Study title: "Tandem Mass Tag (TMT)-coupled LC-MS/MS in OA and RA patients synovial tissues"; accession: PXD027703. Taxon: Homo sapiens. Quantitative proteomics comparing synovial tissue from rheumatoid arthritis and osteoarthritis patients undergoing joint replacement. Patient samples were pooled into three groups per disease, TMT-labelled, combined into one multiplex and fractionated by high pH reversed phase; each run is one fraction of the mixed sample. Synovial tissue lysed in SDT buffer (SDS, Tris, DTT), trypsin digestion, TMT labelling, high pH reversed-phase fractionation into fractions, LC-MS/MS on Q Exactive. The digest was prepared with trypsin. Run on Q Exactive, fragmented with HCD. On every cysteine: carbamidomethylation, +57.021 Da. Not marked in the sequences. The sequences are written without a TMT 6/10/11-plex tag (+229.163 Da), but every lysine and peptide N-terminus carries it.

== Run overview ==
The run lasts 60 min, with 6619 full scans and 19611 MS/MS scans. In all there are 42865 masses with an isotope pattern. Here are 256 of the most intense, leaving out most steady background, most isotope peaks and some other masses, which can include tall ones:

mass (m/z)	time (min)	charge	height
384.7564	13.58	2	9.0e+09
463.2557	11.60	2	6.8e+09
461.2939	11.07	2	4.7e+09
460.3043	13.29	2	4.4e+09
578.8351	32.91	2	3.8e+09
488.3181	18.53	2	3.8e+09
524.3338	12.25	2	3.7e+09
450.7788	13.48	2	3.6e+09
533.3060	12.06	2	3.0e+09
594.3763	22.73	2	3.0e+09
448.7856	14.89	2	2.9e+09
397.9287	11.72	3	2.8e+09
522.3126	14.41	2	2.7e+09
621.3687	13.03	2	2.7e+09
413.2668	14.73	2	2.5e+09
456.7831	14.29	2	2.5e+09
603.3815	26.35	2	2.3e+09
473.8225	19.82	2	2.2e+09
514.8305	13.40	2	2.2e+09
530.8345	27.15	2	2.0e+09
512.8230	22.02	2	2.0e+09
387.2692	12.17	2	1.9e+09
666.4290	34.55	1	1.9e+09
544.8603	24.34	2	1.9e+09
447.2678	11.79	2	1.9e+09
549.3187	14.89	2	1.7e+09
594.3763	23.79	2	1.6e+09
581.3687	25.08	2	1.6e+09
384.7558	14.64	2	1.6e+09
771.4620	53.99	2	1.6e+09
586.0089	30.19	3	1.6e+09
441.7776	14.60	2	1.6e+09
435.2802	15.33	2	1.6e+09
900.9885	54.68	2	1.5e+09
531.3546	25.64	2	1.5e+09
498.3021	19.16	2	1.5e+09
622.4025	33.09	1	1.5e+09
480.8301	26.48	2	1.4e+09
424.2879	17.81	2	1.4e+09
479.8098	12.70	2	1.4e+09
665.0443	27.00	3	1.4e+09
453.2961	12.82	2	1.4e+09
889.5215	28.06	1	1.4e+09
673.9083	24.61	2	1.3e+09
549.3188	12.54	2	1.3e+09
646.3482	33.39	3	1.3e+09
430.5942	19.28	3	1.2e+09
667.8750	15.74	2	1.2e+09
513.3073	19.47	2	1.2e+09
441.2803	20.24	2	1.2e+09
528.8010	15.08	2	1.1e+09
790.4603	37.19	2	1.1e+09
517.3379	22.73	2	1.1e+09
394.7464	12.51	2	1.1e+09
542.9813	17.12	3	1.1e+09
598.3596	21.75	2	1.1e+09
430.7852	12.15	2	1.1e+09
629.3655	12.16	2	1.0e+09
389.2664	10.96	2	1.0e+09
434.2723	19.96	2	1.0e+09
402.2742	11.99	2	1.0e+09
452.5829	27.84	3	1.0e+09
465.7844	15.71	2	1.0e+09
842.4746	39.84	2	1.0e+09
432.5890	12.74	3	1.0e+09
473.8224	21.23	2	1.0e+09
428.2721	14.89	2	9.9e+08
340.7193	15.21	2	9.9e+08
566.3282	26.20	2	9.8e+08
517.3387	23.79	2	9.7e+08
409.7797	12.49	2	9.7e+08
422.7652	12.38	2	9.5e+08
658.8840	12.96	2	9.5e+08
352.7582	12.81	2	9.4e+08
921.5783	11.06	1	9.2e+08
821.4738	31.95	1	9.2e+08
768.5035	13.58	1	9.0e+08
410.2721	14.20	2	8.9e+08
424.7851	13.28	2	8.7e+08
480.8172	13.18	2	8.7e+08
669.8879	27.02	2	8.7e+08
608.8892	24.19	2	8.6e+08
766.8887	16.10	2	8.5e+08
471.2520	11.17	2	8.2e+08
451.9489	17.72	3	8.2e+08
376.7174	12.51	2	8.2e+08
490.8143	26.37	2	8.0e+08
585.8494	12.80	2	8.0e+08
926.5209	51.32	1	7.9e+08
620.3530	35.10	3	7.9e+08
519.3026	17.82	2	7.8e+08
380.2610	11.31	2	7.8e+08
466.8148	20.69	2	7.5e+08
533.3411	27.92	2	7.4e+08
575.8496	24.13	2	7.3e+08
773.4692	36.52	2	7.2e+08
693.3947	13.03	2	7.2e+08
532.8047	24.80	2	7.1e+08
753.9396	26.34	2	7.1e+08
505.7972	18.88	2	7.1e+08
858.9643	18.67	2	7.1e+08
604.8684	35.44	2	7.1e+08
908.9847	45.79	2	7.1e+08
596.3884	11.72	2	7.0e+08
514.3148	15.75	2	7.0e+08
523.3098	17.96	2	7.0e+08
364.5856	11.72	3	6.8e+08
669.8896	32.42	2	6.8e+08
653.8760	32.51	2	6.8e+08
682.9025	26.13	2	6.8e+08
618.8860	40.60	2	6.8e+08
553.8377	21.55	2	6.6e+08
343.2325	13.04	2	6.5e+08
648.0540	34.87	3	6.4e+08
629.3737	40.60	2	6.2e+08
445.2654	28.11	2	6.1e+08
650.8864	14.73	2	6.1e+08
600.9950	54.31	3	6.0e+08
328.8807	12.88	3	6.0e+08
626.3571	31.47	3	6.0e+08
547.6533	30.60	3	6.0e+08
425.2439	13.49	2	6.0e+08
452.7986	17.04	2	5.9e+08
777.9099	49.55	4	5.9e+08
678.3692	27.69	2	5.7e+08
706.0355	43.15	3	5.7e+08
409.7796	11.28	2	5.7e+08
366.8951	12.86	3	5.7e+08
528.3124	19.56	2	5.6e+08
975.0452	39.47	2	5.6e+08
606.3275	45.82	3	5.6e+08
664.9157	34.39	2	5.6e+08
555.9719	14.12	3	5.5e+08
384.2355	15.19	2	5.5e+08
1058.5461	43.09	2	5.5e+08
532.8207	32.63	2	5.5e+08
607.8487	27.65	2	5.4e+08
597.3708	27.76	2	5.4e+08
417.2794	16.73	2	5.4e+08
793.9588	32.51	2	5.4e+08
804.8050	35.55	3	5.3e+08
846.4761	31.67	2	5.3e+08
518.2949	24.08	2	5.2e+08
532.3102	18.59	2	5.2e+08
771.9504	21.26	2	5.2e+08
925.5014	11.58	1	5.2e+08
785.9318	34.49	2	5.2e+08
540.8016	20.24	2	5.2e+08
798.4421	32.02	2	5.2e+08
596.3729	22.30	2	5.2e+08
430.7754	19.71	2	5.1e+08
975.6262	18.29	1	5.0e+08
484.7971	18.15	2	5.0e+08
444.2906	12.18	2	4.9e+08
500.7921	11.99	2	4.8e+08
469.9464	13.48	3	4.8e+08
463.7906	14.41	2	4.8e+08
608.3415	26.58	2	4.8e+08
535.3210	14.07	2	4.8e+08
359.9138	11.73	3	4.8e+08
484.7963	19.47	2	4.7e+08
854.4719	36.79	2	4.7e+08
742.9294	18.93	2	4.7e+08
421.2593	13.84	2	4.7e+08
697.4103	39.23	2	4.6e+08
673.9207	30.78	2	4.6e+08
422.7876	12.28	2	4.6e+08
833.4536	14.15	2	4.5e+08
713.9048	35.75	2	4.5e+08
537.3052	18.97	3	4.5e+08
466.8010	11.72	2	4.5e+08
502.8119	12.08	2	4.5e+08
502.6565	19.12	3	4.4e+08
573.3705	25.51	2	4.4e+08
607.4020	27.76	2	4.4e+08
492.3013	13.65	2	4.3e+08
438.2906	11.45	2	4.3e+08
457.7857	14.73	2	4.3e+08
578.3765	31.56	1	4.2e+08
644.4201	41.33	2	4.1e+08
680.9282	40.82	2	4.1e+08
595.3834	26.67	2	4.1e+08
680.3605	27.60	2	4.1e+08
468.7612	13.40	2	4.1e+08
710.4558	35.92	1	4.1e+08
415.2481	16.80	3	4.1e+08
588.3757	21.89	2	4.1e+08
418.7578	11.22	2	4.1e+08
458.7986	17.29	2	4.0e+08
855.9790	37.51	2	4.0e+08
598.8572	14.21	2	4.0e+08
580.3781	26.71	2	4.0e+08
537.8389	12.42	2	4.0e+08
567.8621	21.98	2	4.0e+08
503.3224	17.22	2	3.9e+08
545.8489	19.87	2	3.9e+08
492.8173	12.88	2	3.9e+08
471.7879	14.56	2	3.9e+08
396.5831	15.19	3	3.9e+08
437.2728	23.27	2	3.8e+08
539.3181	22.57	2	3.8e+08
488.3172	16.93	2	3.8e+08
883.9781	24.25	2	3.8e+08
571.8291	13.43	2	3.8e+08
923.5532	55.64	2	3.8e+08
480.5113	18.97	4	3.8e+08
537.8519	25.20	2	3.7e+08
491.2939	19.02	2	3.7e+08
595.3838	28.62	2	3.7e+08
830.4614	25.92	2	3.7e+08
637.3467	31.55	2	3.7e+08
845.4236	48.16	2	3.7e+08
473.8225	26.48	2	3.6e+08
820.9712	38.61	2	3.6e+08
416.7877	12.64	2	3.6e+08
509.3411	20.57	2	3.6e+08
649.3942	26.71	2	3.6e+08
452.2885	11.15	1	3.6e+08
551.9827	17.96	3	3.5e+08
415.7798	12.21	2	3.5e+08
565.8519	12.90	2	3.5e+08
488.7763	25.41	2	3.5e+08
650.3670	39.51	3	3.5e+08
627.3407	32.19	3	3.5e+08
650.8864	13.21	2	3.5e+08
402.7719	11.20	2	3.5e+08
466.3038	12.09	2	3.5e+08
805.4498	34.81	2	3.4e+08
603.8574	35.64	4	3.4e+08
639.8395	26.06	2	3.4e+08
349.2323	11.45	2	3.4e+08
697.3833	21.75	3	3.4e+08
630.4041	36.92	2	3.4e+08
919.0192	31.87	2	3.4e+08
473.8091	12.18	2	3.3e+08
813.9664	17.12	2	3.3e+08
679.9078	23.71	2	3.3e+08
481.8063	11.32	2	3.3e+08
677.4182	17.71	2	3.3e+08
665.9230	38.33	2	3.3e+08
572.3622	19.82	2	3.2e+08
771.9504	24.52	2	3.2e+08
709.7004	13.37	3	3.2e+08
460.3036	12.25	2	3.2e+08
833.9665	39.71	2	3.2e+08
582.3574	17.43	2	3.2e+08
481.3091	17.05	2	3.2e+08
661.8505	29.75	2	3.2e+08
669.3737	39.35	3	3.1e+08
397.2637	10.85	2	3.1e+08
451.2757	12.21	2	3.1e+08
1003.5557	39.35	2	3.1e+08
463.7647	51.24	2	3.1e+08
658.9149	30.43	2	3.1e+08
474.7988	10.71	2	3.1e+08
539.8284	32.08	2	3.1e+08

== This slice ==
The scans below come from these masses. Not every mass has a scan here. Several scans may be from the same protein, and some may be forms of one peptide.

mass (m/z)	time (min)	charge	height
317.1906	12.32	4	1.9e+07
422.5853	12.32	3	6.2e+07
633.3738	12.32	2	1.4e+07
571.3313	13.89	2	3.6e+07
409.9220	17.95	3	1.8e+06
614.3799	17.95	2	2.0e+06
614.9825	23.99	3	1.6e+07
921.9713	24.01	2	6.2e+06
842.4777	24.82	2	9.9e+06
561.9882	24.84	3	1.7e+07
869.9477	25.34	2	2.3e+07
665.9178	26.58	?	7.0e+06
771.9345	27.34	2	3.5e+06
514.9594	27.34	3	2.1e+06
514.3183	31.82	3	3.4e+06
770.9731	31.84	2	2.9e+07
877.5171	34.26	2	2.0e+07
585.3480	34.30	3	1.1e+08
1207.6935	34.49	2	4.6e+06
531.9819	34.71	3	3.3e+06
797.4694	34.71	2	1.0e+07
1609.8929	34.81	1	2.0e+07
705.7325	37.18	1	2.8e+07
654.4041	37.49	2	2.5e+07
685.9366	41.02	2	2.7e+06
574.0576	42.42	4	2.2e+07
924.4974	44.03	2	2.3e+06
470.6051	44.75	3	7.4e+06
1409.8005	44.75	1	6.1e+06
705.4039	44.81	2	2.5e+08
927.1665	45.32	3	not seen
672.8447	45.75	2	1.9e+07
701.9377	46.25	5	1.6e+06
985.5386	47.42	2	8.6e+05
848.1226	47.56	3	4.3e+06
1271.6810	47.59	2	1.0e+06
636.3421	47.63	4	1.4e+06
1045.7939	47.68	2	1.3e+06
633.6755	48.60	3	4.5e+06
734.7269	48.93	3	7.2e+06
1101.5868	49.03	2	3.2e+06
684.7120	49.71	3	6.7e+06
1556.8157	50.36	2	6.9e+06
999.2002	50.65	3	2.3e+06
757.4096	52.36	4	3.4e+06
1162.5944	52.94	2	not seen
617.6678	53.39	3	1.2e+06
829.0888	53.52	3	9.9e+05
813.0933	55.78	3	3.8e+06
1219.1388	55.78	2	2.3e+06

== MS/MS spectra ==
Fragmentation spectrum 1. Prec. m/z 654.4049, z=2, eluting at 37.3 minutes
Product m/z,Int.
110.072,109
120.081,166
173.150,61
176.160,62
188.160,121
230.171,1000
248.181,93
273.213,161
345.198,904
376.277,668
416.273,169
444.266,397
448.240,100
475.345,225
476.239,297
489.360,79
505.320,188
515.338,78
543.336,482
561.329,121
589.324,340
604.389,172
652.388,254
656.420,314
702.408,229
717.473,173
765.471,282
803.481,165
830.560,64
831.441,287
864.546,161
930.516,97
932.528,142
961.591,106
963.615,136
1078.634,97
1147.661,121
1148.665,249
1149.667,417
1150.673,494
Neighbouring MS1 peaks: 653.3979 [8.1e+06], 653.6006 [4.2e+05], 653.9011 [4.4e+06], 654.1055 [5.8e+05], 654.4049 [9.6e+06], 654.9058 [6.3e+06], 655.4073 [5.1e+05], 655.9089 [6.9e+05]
Peak identities:
120.081,immonium F
230.171,whole tag
345.198,b1
376.277,y1
416.273,a2
444.266,b2
505.320,y2
515.338,a3
543.336,b3
652.388,y3
656.420,b4
765.471,y4
803.481,b5
864.546,y5
932.528,b6
963.615,y6
Assignment: DVVLFEK (high)
Source protein: Plasminogen (PLG, P00747) (or a close relative)

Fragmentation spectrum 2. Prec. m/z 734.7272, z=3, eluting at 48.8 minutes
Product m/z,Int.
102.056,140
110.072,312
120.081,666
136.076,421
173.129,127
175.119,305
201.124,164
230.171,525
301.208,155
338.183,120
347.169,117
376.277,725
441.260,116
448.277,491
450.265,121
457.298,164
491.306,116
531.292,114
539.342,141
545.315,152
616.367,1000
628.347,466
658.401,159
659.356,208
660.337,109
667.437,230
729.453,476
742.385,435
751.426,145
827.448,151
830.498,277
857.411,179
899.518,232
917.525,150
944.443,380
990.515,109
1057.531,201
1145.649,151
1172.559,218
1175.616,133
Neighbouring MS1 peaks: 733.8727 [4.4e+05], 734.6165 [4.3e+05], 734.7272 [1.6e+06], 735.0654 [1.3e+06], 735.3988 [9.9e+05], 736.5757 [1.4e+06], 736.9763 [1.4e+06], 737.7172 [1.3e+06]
Peak identities:
102.056,immonium E
120.081,immonium F
173.129,int(SL-CO)
175.119,y1
201.124,int(SL)
230.171,whole tag
301.208,b1
448.277,b2
531.292,y5
616.367,b4
628.347,y6
729.453,b5
742.385,y7
830.498,b6
857.411,y8
899.518,b7-H2O
917.525,b7
944.443,y9
1057.531,y10
1145.649,b9
1172.559,y11
Assignment: AFPALTSLDLSDNPGLGER (high)
Source protein: Monocyte differentiation antigen CD14 (CD14, P08571)

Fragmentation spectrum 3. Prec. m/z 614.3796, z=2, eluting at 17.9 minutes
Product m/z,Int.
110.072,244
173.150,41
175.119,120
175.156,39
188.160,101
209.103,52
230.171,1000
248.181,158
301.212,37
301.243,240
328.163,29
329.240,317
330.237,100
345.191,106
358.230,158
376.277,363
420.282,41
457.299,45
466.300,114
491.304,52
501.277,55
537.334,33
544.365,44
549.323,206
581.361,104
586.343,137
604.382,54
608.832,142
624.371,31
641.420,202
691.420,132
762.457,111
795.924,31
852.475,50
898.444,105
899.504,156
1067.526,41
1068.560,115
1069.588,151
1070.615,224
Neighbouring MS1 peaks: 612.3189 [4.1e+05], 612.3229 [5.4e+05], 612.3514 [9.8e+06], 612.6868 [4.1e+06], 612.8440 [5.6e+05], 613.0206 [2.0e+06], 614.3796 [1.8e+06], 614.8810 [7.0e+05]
Peak identities:
110.072,immonium H
230.171,whole tag
301.243,a1
329.240,b1
376.277,y1
466.300,b2
491.304,y2
537.334,b3
604.382,y3
624.371,b4
691.420,y4
762.457,y5
852.475,b6
899.504,y6
Assignment: VHASLDK (high)
Source protein: Hemoglobin subunit alpha (HBA1, P69905) (or a close relative)

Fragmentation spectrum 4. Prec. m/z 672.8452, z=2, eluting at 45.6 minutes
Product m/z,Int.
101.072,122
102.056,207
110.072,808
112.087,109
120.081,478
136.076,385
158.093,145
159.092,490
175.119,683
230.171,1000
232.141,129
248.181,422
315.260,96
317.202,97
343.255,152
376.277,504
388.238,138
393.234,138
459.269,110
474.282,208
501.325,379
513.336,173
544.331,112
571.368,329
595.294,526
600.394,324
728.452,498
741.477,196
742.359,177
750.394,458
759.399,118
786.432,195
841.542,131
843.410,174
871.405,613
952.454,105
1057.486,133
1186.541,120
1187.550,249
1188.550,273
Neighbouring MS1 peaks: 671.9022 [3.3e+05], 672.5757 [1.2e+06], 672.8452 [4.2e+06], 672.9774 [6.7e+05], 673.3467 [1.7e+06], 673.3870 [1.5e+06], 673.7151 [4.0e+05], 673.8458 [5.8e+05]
Peak identities:
102.056,immonium E
112.087,immonium R-NH3
120.081,immonium F
136.076,immonium Y
158.093,y1-NH3
159.092,immonium W
175.119,y1
230.171,whole tag
393.234,b1
474.282,y3
595.294,b3
742.359,b4
750.394,y5
843.410,a5
871.405,b5
952.454,y7
1057.486,b6
Assignment: YSDFEWLR (high)
Source protein: Sorting nexin-3 (SNX3, O60493)

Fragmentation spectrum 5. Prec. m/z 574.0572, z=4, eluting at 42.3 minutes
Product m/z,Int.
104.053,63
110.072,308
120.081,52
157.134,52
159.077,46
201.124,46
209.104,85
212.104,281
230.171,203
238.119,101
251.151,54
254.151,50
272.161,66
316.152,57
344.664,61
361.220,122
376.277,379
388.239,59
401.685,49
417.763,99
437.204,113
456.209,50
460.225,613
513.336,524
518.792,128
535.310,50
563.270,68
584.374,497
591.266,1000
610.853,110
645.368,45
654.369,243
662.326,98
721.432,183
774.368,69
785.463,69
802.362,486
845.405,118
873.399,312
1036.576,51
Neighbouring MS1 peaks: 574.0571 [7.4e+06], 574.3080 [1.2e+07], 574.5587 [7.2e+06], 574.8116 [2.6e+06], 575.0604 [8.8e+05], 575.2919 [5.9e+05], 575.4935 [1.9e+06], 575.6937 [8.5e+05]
Peak identities:
104.053,immonium M
110.072,immonium H
159.077,int(SA)
201.124,int(LS)
209.104,int(HA)
212.104,int(PN)
230.171,whole tag
251.151,int(LH)
254.151,int(ALS-H2O)
272.161,int(ALS)
316.152,int(LSD)
361.220,y4++
376.277,y1
417.763,y5++
460.225,b2
513.336,y2
518.792,y7++
563.270,a3
584.374,y3
591.266,b3
610.853,y9++
645.368,y10-H2O++
654.369,y10++
721.432,y4
774.368,a5
802.362,b5
845.405,a6
873.399,b6
1036.576,y7
Assignment: DDMPNALSALSDLHAHK (high)
Source protein: Hemoglobin subunit alpha (HBA1, P69905) (or a close relative)

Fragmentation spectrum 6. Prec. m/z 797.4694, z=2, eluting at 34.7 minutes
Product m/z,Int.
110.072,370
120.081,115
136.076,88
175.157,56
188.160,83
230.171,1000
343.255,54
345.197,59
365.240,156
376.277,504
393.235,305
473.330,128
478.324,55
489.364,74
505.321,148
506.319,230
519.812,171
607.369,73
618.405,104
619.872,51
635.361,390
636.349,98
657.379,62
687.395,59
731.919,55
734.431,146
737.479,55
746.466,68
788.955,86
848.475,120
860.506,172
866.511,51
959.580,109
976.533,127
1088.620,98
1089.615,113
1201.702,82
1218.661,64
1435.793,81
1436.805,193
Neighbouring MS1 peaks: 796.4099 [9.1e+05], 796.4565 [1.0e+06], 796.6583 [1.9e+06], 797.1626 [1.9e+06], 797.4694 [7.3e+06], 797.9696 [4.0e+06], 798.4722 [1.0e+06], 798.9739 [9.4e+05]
Peak identities:
136.076,immonium Y
230.171,whole tag
365.240,a1
376.277,y1
393.235,b1
478.324,a2
505.321,y2
506.319,b2
607.369,a3
618.405,y3
635.361,b3
734.431,b4
746.466,y4
788.955,precursor-NH3++
848.475,b5
860.506,y5
959.580,y6
976.533,b6
1088.620,y7
1089.615,b7
1201.702,y8
1218.661,b8
Assignment: YLEVNQLEK (high)
Source protein: Lumican (LUM, P51884)

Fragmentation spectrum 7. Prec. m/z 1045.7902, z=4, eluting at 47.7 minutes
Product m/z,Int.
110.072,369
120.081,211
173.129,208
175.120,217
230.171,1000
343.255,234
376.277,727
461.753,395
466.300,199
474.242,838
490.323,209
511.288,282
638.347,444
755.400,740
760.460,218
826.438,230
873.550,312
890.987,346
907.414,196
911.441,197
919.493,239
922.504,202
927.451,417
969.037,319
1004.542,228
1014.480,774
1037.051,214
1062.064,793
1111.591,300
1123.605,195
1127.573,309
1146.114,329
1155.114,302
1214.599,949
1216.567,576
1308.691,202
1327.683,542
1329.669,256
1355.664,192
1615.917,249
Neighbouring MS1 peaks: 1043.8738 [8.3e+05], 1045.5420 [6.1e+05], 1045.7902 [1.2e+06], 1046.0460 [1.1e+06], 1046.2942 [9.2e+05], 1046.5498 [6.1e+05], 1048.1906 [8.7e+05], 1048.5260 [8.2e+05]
Peak identities:
110.072,immonium H
175.120,y1
230.171,whole tag
461.753,b7++
466.300,b2
511.288,b8++
638.347,b4
755.400,y6
890.987,b13++
919.493,b14++
922.504,b7
927.451,y8
969.037,b15++
1004.542,b16++
1014.480,y9
1062.064,b17++
1111.591,b18++
1127.573,y10
1146.114,b19-H2O++
1155.114,b19++
1214.599,y11
1308.691,b11
1327.683,y12
Assignment: HVGDLGNVTADKDGVADVSIEDSVISLSGDHCIIGR isolated at M+1 (high)
Source protein: Superoxide dismutase [Cu-Zn] (SOD1, P00441)

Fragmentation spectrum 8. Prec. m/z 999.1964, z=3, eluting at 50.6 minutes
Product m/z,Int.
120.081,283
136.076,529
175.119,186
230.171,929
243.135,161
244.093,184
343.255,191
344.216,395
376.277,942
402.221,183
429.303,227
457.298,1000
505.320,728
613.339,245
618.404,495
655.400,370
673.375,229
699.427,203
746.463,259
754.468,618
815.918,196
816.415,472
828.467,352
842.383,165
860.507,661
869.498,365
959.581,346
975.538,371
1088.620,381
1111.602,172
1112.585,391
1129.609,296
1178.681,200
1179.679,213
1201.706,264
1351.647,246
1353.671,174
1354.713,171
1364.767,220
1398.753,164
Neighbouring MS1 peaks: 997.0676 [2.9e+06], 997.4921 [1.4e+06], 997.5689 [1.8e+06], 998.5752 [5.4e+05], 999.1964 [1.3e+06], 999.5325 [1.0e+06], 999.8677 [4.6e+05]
Against scan 6, this peptide measures about 1401.64 Da heavier. The peaks in common include scan 6's y1, y2, y3, y4, y5, y6, y7 and y8.
Peak identities:
136.076,immonium Y
230.171,whole tag
243.135,int(LE)
244.093,int(EN)
344.216,b1
376.277,y1
429.303,a2
457.298,b2
505.320,y2
618.404,y3
655.400,b4
746.463,y4
754.468,b5
860.507,y5
869.498,b6
959.581,y6
1088.620,y7
1112.585,b8
1201.706,y8
1354.713,b10
1364.767,y9
Assignment: NIPTVN[Deamidated]ENLENYYLEVNQLEK (fairly high)
Source protein: Lumican (LUM, P51884)

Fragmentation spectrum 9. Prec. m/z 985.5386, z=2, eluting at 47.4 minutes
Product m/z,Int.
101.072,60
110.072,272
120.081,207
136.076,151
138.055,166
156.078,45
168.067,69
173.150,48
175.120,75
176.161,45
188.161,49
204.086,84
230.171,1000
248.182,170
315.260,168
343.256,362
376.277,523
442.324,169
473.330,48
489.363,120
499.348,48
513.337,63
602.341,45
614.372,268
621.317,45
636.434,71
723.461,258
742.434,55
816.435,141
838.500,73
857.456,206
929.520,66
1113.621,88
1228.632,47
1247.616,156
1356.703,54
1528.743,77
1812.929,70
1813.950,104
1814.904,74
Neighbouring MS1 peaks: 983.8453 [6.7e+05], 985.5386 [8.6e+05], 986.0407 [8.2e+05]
Peak identities:
101.072,immonium Q
120.081,immonium F
230.171,whole tag
315.260,a1
343.256,b1
376.277,y1
442.324,b2
489.363,y2
499.348,b3
614.372,b4
636.434,y3
723.461,y4
742.434,b5
838.500,y5
857.456,b6
1113.621,y7
1228.632,y8
1247.616,b9
1356.703,y9
1528.743,y11
Assignment: LVGDQDQFDSFLK (high)
Source protein: Aminopeptidase B (RNPEP, Q9H4A4)

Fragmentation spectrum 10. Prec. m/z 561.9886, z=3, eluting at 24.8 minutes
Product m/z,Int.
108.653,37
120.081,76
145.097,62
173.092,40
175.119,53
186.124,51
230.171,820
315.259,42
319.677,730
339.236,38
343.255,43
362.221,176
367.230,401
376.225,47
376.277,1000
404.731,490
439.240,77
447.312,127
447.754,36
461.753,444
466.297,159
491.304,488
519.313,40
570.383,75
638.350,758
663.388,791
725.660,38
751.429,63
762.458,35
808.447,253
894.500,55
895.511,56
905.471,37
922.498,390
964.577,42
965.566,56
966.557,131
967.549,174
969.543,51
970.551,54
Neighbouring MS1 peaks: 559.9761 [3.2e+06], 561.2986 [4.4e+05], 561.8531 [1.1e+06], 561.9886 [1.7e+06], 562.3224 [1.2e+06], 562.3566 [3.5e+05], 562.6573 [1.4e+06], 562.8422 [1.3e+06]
Peak identities:
145.097,int(TA-CO)
173.092,int(TA)
230.171,whole tag
319.677,b4++
339.236,a1
367.230,b1
376.277,y1
404.731,b6++
461.753,b7++
466.297,b2
491.304,y2
638.350,b4
663.388,y4
751.429,b5
762.458,y5
808.447,b6
894.500,a7
895.511,a7 isotope
905.471,b7-NH3
922.498,b7
Assignment: HVGDLGNVTADK (high)
Source protein: Superoxide dismutase [Cu-Zn] (SOD1, P00441)

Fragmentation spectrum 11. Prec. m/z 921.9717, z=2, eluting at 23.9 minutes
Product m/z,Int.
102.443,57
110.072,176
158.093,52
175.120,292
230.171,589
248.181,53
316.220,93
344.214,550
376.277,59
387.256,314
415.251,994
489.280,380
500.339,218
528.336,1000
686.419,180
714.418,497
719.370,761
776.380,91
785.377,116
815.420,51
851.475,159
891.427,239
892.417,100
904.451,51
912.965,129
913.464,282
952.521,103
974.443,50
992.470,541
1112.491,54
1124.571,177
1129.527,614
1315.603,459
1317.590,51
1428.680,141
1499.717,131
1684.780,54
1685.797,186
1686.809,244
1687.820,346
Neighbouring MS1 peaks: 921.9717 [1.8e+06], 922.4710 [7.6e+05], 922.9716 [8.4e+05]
Peak identities:
110.072,immonium H
158.093,y1-NH3
175.120,y1
230.171,whole tag
316.220,a1
344.214,b1
387.256,a2
415.251,b2
489.280,y4
500.339,a3
528.336,b3
686.419,a4
714.418,b4
719.370,y6
776.380,b12-H2O++
785.377,b12++
851.475,b5
891.427,y8
912.965,precursor-H2O++
913.464,precursor-NH3++
952.521,b6
992.470,y9
1112.491,y10-NH3
1124.571,b8
1129.527,y10
1315.603,y11
1428.680,y12
1499.717,y13
Assignment: NALWHTGDTESQVR (high)
Source protein: Cartilage oligomeric matrix protein (COMP, P49747)

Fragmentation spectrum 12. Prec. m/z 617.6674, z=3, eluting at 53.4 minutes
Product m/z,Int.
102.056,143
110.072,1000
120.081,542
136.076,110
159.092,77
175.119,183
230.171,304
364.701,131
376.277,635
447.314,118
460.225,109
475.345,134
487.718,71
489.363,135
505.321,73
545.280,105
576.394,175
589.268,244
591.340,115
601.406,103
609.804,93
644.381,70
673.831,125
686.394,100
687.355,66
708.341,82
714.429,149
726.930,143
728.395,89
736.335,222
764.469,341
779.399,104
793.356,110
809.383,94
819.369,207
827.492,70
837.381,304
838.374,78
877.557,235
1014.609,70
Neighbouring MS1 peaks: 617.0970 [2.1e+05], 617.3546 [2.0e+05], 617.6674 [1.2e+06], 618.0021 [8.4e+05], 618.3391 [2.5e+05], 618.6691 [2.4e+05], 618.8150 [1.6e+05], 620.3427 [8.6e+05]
Peak identities:
102.056,immonium E
110.072,immonium H
120.081,immonium F
136.076,immonium Y
175.119,y1
230.171,whole tag
460.225,b2
487.718,b6++
589.268,b3
601.406,y5
708.341,a4
736.335,b4
764.469,y6
819.369,b5-H2O
837.381,b5
877.557,y7
1014.609,y8
Assignment: DDEFTHLYTLIVR (high)
Source protein: Calreticulin (CALR, P27797)

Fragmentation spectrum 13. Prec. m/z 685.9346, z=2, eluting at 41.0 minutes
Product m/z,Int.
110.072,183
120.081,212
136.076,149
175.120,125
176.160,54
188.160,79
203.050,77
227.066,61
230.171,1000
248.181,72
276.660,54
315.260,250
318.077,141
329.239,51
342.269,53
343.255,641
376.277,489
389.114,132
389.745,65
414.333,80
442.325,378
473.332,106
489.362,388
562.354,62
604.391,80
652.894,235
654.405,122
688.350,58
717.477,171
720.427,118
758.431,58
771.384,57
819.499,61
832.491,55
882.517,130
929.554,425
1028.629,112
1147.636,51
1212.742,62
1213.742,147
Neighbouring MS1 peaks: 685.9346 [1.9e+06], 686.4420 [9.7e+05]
Peak identities:
230.171,whole tag
315.260,a1
343.255,b1
376.277,y1
414.333,a2
442.325,b2
489.362,y2
604.391,y3
654.405,b4
717.477,y4
882.517,b6
929.554,y6
1028.629,y7
Assignment: IVPDLDLK (high)
Source protein: SEC23-interacting protein (SEC23IP, Q9Y6Y8)

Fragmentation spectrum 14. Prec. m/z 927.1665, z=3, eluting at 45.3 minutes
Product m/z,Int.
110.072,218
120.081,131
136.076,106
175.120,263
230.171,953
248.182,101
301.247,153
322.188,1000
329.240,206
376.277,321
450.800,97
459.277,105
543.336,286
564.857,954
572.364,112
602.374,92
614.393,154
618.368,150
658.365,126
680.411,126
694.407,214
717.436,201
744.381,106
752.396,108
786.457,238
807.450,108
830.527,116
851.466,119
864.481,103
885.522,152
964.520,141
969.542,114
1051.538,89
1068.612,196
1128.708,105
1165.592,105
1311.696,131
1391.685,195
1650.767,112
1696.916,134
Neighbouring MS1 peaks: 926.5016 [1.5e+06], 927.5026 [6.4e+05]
Peak identities:
120.081,immonium F
175.120,y1
230.171,whole tag
301.247,a1
322.188,y2
329.240,b1
450.800,b4++
543.336,b3
564.857,b6++
572.364,int(VDK)
614.393,b7++
694.407,b8++
752.396,y6
807.450,b10++
851.466,y7
864.481,b11++
964.520,b13++
1051.538,y9
1128.708,b6
1165.592,y10
1391.685,y12
Assignment: VVDKIDVCPENAEVTLTDFR isolated at M+1 (high)
Source protein: Cartilage oligomeric matrix protein (COMP, P49747)

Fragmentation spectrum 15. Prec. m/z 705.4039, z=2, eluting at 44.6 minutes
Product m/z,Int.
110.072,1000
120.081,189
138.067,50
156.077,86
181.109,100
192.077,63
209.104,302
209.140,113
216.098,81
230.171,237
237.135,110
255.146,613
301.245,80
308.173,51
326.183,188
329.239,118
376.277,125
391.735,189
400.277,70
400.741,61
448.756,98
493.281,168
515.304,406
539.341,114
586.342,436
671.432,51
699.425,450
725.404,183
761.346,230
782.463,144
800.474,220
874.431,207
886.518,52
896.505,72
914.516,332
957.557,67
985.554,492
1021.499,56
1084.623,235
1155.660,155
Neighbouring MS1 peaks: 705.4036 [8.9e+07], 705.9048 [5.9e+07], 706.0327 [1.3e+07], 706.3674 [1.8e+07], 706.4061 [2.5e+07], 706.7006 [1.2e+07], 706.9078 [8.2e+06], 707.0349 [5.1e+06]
Peak identities:
110.072,immonium H
181.109,int(AH-CO)
209.104,int(AH)
216.098,int(TN)
230.171,whole tag
237.135,y2-H2O
255.146,y2
301.245,a1
308.173,y3-H2O
326.183,y3
329.239,b1
400.277,b2
515.304,b3
586.342,b4
671.432,a5
699.425,b5
782.463,b6-H2O
800.474,b6
886.518,a7
896.505,b7-H2O
914.516,b7
957.557,a8
985.554,b8
1084.623,b9
1155.660,b10
Assignment: VADALTNAVAHV (high)
Source protein: Hemoglobin subunit alpha (HBA1, P69905) (or a close relative)

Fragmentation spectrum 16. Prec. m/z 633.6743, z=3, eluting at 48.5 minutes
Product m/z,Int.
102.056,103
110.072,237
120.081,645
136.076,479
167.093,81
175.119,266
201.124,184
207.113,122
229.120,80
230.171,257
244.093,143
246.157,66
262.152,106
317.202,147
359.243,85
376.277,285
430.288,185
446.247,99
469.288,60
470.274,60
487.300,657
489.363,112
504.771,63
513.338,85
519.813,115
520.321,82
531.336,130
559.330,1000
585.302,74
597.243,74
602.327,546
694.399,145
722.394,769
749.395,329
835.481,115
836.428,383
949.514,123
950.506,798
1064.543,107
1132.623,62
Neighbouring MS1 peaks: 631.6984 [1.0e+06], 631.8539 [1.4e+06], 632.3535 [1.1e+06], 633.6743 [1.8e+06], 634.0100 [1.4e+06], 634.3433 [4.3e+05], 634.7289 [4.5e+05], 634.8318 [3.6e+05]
Peak identities:
102.056,immonium E
120.081,immonium F
136.076,immonium Y
175.119,y1
201.124,int(LS)
229.120,int(LD)
230.171,whole tag
244.093,int(N[Deamidated]Q)
246.157,y2
317.202,b1
359.243,y3
430.288,b2
469.288,y4-H2O
470.274,y4-NH3
487.300,y4
531.336,a3
559.330,b3
585.302,y5-NH3
602.327,y5
694.399,a4
722.394,b4
749.395,y6
835.481,b5
836.428,y7
949.514,y8
950.506,b6
1064.543,y9
Assignment: SLEYLDLSFN[Deamidated]QIAR (high)
Source protein: Lumican (LUM, P51884)

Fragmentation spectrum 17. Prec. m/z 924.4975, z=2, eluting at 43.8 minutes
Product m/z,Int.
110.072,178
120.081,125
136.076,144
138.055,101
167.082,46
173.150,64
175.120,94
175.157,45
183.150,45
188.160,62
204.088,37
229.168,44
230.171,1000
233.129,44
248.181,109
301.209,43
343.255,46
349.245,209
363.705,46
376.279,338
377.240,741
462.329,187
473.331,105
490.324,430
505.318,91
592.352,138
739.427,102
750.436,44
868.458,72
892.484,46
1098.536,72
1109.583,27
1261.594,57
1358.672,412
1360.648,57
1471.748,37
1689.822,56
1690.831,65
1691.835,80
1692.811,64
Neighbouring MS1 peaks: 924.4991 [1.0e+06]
Peak identities:
120.081,immonium F
136.076,immonium Y
230.171,whole tag
349.245,a1
376.279,y1
377.240,b1
462.329,a2
490.324,b2
505.318,y2
592.352,y3
739.427,y4
750.436,b4
868.458,y5
1098.536,y7
1109.583,b7
1261.594,y8
1358.672,y9
1471.748,y10
Assignment: FIPYTEEFSEK (high)
Source protein: SEC23-interacting protein (SEC23IP, Q9Y6Y8)

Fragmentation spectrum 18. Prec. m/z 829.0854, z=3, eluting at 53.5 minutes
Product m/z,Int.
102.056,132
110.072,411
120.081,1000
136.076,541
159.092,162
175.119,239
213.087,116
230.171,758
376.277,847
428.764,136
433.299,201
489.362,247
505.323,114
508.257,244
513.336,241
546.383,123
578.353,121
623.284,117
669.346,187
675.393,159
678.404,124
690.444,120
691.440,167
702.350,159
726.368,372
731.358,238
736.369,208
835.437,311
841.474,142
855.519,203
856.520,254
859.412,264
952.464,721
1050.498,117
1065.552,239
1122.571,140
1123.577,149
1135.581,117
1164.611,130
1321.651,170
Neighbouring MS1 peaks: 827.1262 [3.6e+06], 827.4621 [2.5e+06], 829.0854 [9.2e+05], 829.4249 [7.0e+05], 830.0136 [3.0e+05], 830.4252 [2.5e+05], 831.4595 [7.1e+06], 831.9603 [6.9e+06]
Peak identities:
102.056,immonium E
120.081,immonium F
136.076,immonium Y
175.119,y1
230.171,whole tag
508.257,y4
623.284,y5
669.346,b3
702.350,y13-NH3++
726.368,b4
736.369,y6
835.437,y7
952.464,b6
1065.552,b7
1135.581,y10
1164.611,b8
1321.651,y12
Assignment: FYEGPELVADSNVVLDTTMR (fairly high)
Source protein: Cartilage oligomeric matrix protein (COMP, P49747)

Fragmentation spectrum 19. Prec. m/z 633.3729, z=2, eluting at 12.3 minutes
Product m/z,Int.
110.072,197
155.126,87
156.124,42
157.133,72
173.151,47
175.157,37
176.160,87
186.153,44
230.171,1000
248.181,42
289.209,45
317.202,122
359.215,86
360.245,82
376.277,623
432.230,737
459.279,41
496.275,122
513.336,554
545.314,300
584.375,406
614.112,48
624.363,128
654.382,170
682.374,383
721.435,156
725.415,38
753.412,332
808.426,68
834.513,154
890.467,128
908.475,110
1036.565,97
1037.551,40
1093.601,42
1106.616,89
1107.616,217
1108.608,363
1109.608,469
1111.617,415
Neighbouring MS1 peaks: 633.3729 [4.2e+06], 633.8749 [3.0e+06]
Against scan 5, this peptide measures about 1027.47 Da lighter. Recurring here: scan 5's y1, y2, y3 and y4.
Peak identities:
110.072,immonium H
230.171,whole tag
289.209,a1
317.202,b1
376.277,y1
432.230,b2
513.336,y2
545.314,b3
584.375,y3
624.363,precursor-H2O++
654.382,a4
682.374,b4
721.435,y4
725.415,a5
753.412,b5
834.513,y5
890.467,b6
Assignment: SDLHAHK (high)
Source protein: Hemoglobin subunit alpha (HBA1, P69905) (or a close relative)

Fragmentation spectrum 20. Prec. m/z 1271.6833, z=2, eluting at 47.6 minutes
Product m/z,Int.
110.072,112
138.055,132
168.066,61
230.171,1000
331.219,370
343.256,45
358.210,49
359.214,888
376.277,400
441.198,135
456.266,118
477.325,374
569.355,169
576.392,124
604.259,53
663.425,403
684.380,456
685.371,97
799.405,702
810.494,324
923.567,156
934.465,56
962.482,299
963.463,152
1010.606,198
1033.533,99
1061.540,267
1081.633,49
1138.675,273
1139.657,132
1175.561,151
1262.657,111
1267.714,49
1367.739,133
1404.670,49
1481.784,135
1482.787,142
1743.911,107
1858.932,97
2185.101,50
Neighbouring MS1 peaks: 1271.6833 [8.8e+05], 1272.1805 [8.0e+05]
Peak identities:
230.171,whole tag
331.219,a1
359.214,b1
376.277,y1
441.198,int(PLDD)
456.266,b2
477.325,y2
569.355,b3
576.392,y3
604.259,int(PLDDY)
663.425,y4
684.380,b4
799.405,b5
810.494,y5
923.567,y6
962.482,b6
1010.606,y7
1061.540,b7
1081.633,y8
1138.675,y9
1175.561,b8
1262.657,precursor-H2O++
1404.670,b10
Assignment: EPLDDYVNTQGASLFSVTK (high)
Source protein: Plasminogen (PLG, P00747)

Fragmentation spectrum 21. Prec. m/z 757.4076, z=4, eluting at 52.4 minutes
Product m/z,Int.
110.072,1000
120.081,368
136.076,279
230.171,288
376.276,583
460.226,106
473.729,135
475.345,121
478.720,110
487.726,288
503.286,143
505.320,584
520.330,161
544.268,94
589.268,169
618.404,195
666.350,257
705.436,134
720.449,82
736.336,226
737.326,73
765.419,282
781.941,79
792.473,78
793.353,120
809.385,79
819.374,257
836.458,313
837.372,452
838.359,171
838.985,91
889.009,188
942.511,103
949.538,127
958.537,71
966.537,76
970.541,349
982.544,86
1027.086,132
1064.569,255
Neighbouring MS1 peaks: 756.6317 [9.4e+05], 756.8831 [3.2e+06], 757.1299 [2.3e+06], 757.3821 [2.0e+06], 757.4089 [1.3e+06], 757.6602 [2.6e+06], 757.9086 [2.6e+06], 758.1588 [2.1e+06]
Compared with scan 12, this peptide measures about 1175.62 Da heavier. Shared peaks include scan 12's b2, b3, b4 and b6++.
Peak identities:
110.072,immonium H
120.081,immonium F
136.076,immonium Y
230.171,whole tag
376.276,y1
460.226,b2
475.345,y2
478.720,b6-H2O++
487.726,b6++
544.268,b7++
589.268,b3
736.336,b4
781.941,y11++
819.374,b5-H2O
889.009,y13++
970.541,y14++
982.544,y6
1027.086,y15++
Assignment: DDEFTHLYTLIVRPDNTYEVK (high)
Source protein: Calreticulin (CALR, P27797)

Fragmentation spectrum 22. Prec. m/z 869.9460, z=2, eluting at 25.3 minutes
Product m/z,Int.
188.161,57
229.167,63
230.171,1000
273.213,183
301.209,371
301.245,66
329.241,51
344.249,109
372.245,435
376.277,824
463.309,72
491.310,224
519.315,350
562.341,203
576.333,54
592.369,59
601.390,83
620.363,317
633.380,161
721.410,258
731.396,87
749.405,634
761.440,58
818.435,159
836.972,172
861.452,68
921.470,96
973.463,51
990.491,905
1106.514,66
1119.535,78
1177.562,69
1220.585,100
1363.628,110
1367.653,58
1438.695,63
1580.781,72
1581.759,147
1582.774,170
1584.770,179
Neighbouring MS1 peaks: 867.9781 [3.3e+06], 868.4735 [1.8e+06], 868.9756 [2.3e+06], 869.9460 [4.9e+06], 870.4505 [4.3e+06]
Peak identities:
230.171,whole tag
376.277,y1
491.310,y2
519.315,b3
861.452,b6
990.491,b7
1119.535,b8
1220.585,y8
1363.628,b10
Assignment: FAALDNEEEDK (medium); alternatively AFALDNEEEDK (very low)
Source protein: ATP-binding cassette sub-family F member 1 (ABCF1, Q8NE71), if the peptide is right

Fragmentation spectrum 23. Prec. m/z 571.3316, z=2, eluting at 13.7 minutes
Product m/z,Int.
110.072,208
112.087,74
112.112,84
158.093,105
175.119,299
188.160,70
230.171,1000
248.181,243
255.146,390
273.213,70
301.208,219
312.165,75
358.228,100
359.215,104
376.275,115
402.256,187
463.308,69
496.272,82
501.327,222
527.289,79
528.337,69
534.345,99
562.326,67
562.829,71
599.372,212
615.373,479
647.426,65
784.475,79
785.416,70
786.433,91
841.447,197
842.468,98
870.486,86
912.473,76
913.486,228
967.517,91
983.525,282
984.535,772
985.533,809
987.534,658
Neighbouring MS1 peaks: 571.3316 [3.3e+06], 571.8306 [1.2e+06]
Peak identities:
112.087,immonium R-NH3
158.093,y1-NH3
175.119,y1
230.171,whole tag
255.146,y2-NH3
273.213,a1
301.208,b1
312.165,y6-H2O++
402.256,b2
501.327,b3
527.289,y5
562.326,precursor-H2O++
562.829,precursor-H2O++ isotope
615.373,b4
841.447,y8
870.486,b7
Assignment: ATVNPSAPR (high)
Source protein: Monocyte differentiation antigen CD14 (CD14, P08571)

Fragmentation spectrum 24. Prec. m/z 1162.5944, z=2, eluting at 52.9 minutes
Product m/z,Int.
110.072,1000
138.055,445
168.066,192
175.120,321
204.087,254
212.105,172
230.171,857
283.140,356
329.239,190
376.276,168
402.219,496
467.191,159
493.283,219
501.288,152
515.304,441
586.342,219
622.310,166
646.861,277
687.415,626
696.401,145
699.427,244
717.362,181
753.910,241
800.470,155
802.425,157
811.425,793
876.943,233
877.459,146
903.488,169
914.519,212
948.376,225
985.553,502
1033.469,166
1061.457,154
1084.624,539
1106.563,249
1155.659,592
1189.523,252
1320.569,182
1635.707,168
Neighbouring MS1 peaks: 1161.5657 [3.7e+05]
Compared with scan 15, this peptide measures about 914.38 Da heavier. Recurring here: that scan's b3, b4, b5, b6, b7, b8, b9 and b10.
Peak identities:
110.072,immonium H
212.105,int(PN)
230.171,whole tag
283.140,int(PNA)
329.239,b1
467.191,int(HVDD)
515.304,b3
586.342,b4
646.861,b11++
696.401,b12++
699.427,b5
753.910,b13++
800.470,b6
802.425,b14-H2O++
811.425,b14++
876.943,b15++
914.519,b7
985.553,b8
1084.624,b9
1155.659,b10
Assignment: VADALTNAVAHVDDMPNALSA (high)
Source protein: Hemoglobin subunit alpha (HBA1, P69905) (or a close relative)

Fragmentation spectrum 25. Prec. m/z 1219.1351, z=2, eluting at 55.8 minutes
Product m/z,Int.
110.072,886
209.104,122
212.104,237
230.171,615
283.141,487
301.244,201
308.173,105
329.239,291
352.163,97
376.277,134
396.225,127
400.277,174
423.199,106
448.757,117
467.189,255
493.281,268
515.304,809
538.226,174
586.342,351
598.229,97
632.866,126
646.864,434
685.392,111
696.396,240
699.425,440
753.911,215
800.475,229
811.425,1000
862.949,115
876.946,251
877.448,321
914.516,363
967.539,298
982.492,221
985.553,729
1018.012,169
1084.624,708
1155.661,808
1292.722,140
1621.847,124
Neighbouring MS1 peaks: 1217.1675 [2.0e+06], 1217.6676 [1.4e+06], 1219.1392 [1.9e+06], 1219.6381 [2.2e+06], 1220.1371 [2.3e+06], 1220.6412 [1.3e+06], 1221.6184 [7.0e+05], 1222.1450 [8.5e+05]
Against scan 24, this peptide measures about 113.08 Da heavier. Recurring here: scan 24's b8, b9, b10, b11++, b12++, b13++, b14++ and b15++.
Peak identities:
110.072,immonium H
209.104,int(AH)
212.104,int(PN)
230.171,whole tag
283.141,int(PNA)
301.244,a1
308.173,int(VAH)
329.239,b1
352.163,int(HVD)
396.225,int(PNAL)
400.277,b2
423.199,int(AHVD)
467.189,int(HVDD)
515.304,b3
586.342,b4
646.864,b11++
685.392,y7
696.396,b12++
699.425,b5
753.911,b13++
800.475,b6
811.425,b14++
876.946,b15++
877.448,b15++ isotope
914.516,b7
967.539,b8-H2O
982.492,b17++
985.553,b8
1018.012,b18++
1084.624,b9
1155.661,b10
1292.722,b11
1621.847,b14
Assignment: VADALTNAVAHVDDMPNALSAL (high)
Source protein: Hemoglobin subunit alpha (HBA1, P69905) (or a close relative)

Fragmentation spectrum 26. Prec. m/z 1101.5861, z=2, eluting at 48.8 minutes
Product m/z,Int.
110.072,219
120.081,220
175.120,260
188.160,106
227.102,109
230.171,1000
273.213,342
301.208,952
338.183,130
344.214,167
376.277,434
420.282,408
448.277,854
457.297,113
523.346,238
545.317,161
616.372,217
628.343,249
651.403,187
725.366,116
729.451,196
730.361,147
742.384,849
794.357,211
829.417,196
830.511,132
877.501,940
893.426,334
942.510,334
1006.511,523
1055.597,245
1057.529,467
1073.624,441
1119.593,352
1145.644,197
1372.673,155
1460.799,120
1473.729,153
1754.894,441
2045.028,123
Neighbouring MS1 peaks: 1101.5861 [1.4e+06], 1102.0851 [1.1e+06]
The same neutral mass as scan 2, in a different charge state and at about the same time. The peaks in common include that scan's b2, b4, b5, b9, y1, y6, y7 and y10.
Peak identities:
120.081,immonium F
175.120,y1
230.171,whole tag
273.213,a1
301.208,b1
420.282,a2
448.277,b2
616.372,b4
628.343,y6
725.366,y7-NH3
729.451,b5
742.384,y7
1057.529,y10
1145.644,b9
1372.673,y13
1460.799,b12
1473.729,y14
1754.894,y17
Assignment: AFPALTSLDLSDNPGLGER (high)
Source protein: Monocyte differentiation antigen CD14 (CD14, P08571)

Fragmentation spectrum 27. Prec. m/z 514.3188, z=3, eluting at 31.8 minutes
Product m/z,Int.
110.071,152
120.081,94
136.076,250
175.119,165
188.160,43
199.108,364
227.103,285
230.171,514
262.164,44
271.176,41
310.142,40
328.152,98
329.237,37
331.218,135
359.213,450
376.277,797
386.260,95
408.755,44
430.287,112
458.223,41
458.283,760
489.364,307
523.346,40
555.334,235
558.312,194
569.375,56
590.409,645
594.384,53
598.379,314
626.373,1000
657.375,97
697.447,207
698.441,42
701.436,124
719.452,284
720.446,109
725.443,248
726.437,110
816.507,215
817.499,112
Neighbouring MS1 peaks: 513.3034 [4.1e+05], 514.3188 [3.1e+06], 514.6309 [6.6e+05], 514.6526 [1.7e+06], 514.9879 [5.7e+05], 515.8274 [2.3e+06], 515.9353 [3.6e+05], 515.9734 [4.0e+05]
Peak identities:
199.108,int(PE-CO)
227.103,int(PE)
230.171,whole tag
310.142,int(PET-H2O)
328.152,int(PET)
331.218,a1
359.213,b1
376.277,y1
408.755,y5++
430.287,a2
458.283,b2
489.364,y2
555.334,b3
590.409,y3
598.379,a4
626.373,b4
697.447,a5
701.436,y4-H2O
719.452,y4
725.443,b5
816.507,y5
Assignment: EVPAVPETLK (high)
Source protein: Large ribosomal subunit protein uL30 (RPL7, P18124)

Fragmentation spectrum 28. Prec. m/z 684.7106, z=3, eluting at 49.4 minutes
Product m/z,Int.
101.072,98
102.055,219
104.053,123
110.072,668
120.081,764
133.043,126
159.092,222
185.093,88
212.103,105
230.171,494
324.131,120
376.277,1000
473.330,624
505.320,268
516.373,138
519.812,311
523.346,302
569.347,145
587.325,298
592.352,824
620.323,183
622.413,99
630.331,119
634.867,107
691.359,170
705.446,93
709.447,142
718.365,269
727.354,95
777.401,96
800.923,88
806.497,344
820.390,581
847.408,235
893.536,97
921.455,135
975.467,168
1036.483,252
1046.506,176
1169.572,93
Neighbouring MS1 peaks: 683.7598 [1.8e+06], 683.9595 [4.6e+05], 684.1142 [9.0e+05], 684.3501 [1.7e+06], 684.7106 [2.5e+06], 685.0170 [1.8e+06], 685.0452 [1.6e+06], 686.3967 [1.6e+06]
Peak identities:
101.072,immonium Q
102.055,immonium E
104.053,immonium M
120.081,immonium F
230.171,whole tag
376.277,y1
523.346,y2
587.325,b3
622.413,y3
709.447,y4
718.365,b4
806.497,y5
847.408,b5
893.536,y6
975.467,b6
1046.506,b7
Assignment: LEDMEQALSPSVFK (high)
Source protein: Plasma protease C1 inhibitor (SERPING1, P05155)

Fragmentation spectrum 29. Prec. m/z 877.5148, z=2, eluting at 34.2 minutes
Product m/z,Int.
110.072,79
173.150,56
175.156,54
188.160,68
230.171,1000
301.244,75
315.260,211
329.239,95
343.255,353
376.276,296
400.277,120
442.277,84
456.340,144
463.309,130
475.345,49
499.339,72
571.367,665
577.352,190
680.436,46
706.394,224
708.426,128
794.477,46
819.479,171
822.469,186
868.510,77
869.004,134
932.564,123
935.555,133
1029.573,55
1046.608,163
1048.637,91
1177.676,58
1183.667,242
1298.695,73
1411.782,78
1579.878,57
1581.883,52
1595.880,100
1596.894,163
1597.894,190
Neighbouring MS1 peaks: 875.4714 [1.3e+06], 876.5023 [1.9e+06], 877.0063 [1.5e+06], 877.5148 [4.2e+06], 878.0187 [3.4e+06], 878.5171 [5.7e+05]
Peak identities:
110.072,immonium H
230.171,whole tag
315.260,a1
343.255,b1
376.276,y1
456.340,b2
463.309,y2
571.367,b3
577.352,y3
680.436,a4
706.394,y4
708.426,b4
794.477,a5
819.479,y5
822.469,b5
868.510,precursor-H2O++
869.004,precursor-NH3++
932.564,y6
935.555,b6
1029.573,y7-NH3
1046.608,y7
1048.637,b7
1177.676,b8
1183.667,y8
1298.695,y9
1411.782,y10
Assignment: ILDHNLLENSK (high)
Source protein: Lumican (LUM, P51884)

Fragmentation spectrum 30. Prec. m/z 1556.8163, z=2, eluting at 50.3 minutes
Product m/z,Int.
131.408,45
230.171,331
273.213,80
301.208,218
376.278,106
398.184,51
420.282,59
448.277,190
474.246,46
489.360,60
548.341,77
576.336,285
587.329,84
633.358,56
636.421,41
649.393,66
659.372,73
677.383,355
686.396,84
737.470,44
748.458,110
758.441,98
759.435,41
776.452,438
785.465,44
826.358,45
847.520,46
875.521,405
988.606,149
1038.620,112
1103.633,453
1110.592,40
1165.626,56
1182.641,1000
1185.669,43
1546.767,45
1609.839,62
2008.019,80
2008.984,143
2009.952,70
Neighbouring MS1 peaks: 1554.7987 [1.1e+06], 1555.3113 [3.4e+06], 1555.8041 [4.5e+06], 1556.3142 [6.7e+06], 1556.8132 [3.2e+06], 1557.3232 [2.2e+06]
Peak identities:
230.171,whole tag
273.213,a1
301.208,b1
398.184,int(PNW)
420.282,a2
448.277,b2
474.246,y4
548.341,a3
576.336,b3
587.329,y5
649.393,a4
659.372,b4-H2O
677.383,b4
686.396,y6
748.458,a5
758.441,b5-H2O
776.452,b5
785.465,y7
875.521,b6
988.606,b7
1103.633,b8
1182.641,y10
1609.839,y14
Assignment: AFQTVVLDPEGDAQIDPNWVVLNQGR isolated at M+2 (high)
Source protein: Cartilage oligomeric matrix protein (COMP, P49747)

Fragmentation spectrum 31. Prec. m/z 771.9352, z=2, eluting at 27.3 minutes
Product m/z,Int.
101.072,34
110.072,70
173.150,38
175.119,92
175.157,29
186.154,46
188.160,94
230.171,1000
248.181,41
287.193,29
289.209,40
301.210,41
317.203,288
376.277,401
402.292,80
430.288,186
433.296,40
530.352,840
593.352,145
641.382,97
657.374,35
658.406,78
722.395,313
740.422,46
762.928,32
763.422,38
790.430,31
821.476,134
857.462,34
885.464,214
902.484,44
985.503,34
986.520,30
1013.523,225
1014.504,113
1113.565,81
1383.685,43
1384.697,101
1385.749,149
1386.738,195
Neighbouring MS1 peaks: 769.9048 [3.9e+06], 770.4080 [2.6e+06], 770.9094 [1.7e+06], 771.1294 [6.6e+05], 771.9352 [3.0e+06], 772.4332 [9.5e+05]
Peak identities:
101.072,immonium Q
230.171,whole tag
289.209,a1
317.203,b1
376.277,y1
402.292,a2
430.288,b2
433.296,y2
530.352,y3
593.352,b3
641.382,y4-NH3
658.406,y4
722.395,b4
762.928,precursor-H2O++
763.422,precursor-NH3++
821.476,y5
857.462,a5
885.464,b5
1013.523,b6
Assignment: SIYEYQPGK (high)
Source protein: Sorbin and SH3 domain-containing protein 1 (SORBS1, Q9BX66)

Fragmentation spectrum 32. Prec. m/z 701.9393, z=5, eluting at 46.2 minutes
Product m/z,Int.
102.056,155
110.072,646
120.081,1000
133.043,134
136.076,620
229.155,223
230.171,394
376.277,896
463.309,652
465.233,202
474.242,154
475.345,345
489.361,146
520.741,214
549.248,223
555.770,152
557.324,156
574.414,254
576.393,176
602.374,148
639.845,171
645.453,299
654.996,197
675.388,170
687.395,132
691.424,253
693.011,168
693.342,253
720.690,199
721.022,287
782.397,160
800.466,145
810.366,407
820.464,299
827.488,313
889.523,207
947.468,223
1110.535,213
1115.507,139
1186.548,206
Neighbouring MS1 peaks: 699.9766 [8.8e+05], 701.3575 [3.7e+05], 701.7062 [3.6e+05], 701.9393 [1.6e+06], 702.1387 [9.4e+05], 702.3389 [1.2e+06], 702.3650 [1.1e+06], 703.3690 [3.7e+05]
Peak identities:
102.056,immonium E
110.072,immonium H
120.081,immonium F
133.043,immonium C(cam)
229.155,y2
230.171,whole tag
639.845,b10++
654.996,b16+++
687.395,b5
693.011,b17+++
693.342,b17+++ isotope
800.466,b6
Assignment: GLTEGLHGFHVHEFGDNTAGCTSAGPHFNPL (low)
Source protein: Superoxide dismutase [Cu-Zn] (SOD1, P00441), if the peptide is right

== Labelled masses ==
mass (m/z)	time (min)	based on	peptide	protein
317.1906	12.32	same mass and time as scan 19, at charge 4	SDLHAHK	HBA1 (or a close relative)
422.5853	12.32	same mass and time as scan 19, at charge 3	SDLHAHK	HBA1 (or a close relative)
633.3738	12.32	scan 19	SDLHAHK	HBA1 (or a close relative)
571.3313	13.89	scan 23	ATVNPSAPR	CD14
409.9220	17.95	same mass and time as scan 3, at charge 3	VHASLDK	HBA1 (or a close relative)
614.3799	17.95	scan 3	VHASLDK	HBA1 (or a close relative)
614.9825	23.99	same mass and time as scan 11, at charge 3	NALWHTGDTESQVR	COMP
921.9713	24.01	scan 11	NALWHTGDTESQVR	COMP
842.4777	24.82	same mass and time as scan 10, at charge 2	HVGDLGNVTADK	SOD1
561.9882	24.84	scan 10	HVGDLGNVTADK	SOD1
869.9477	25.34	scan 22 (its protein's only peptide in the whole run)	FAALDNEEEDK (uncertain)	ABCF1, if the peptide is right (rests on one peptide)
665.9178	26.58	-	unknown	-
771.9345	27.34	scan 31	SIYEYQPGK	SORBS1
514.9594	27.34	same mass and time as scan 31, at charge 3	SIYEYQPGK	SORBS1
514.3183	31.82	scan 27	EVPAVPETLK	RPL7
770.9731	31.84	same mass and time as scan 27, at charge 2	EVPAVPETLK	RPL7
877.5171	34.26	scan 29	ILDHNLLENSK	LUM
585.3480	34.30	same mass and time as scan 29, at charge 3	ILDHNLLENSK	LUM
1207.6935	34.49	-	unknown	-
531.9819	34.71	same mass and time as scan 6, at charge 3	YLEVNQLEK	LUM
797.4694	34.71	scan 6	YLEVNQLEK	LUM
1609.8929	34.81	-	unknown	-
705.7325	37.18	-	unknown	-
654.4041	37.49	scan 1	DVVLFEK	PLG (or a close relative)
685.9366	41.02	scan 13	IVPDLDLK	SEC23IP
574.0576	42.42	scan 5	DDMPNALSALSDLHAHK	HBA1 (or a close relative)
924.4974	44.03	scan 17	FIPYTEEFSEK	SEC23IP
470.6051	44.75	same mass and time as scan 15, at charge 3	VADALTNAVAHV	HBA1 (or a close relative)
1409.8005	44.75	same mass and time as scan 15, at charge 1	VADALTNAVAHV	HBA1 (or a close relative)
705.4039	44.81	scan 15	VADALTNAVAHV	HBA1 (or a close relative)
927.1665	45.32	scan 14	VVDKIDVCPENAEVTLTDFR isolated at M+1	COMP
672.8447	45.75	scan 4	YSDFEWLR	SNX3
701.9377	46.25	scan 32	GLTEGLHGFHVHEFGDNTAGCTSAGPHFNPL (only a guess)	SOD1, if the peptide is right
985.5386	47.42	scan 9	LVGDQDQFDSFLK	RNPEP
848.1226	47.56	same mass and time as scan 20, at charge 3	EPLDDYVNTQGASLFSVTK	PLG
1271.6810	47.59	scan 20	EPLDDYVNTQGASLFSVTK	PLG
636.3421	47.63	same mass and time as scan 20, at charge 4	EPLDDYVNTQGASLFSVTK	PLG
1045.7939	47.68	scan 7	HVGDLGNVTADKDGVADVSIEDSVISLSGDHCIIGR isolated at M+1	SOD1
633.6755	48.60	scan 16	SLEYLDLSFN[Deamidated]QIAR	LUM
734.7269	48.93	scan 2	AFPALTSLDLSDNPGLGER	CD14
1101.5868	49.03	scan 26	AFPALTSLDLSDNPGLGER	CD14
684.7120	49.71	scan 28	LEDMEQALSPSVFK	SERPING1
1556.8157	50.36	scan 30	AFQTVVLDPEGDAQIDPNWVVLNQGR isolated at M+2	COMP
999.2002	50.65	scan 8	NIPTVN[Deamidated]ENLENYYLEVNQLEK	LUM
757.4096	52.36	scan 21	DDEFTHLYTLIVRPDNTYEVK	CALR
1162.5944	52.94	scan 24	VADALTNAVAHVDDMPNALSA	HBA1 (or a close relative)
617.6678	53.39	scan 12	DDEFTHLYTLIVR	CALR
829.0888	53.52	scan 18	FYEGPELVADSNVVLDTTMR	COMP
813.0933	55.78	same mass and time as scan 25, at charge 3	VADALTNAVAHVDDMPNALSAL	HBA1 (or a close relative)
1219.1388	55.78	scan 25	VADALTNAVAHVDDMPNALSAL	HBA1 (or a close relative)

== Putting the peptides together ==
- Scans 1 and 20: 2 peptides of Plasminogen (PLG, P00747). These scans cover residues 20-38 and 90-96 of its 810 residues. 1 of the peptides could also come from a close relative.
- Scans 2, 23 and 26: 2 peptides of Monocyte differentiation antigen CD14 (CD14, P08571). These scans cover residues 192-210 and 263-271 of its 375 residues.
- Scans 3, 5, 15, 19, 24 and 25: 6 peptides of Hemoglobin subunit alpha (HBA1, P69905). These scans cover residues 63-91 and 122-128 of its 142 residues.
- Scans 6, 8, 16 and 29: 4 peptides of Lumican (LUM, P51884). These scans cover residues 96-106, 185-198 and 268-288 of its 338 residues.
- Scans 7 and 10: 2 peptides of Superoxide dismutase [Cu-Zn] (SOD1, P00441). These scans cover residues 81-116 of its 154 residues. Scan 32 may belong here too.
- Scans 11, 14, 18 and 30: 4 peptides of Cartilage oligomeric matrix protein (COMP, P49747). These scans cover residues 513-558, 652-665 and 699-718 of its 757 residues.
- Scans 12 and 21: 2 peptides of Calreticulin (CALR, P27797). These scans cover residues 165-185 of its 417 residues.
- Scans 13 and 17: 2 peptides of SEC23-interacting protein (SEC23IP, Q9Y6Y8). These scans cover residues 355-365 and 835-842 of its 1000 residues.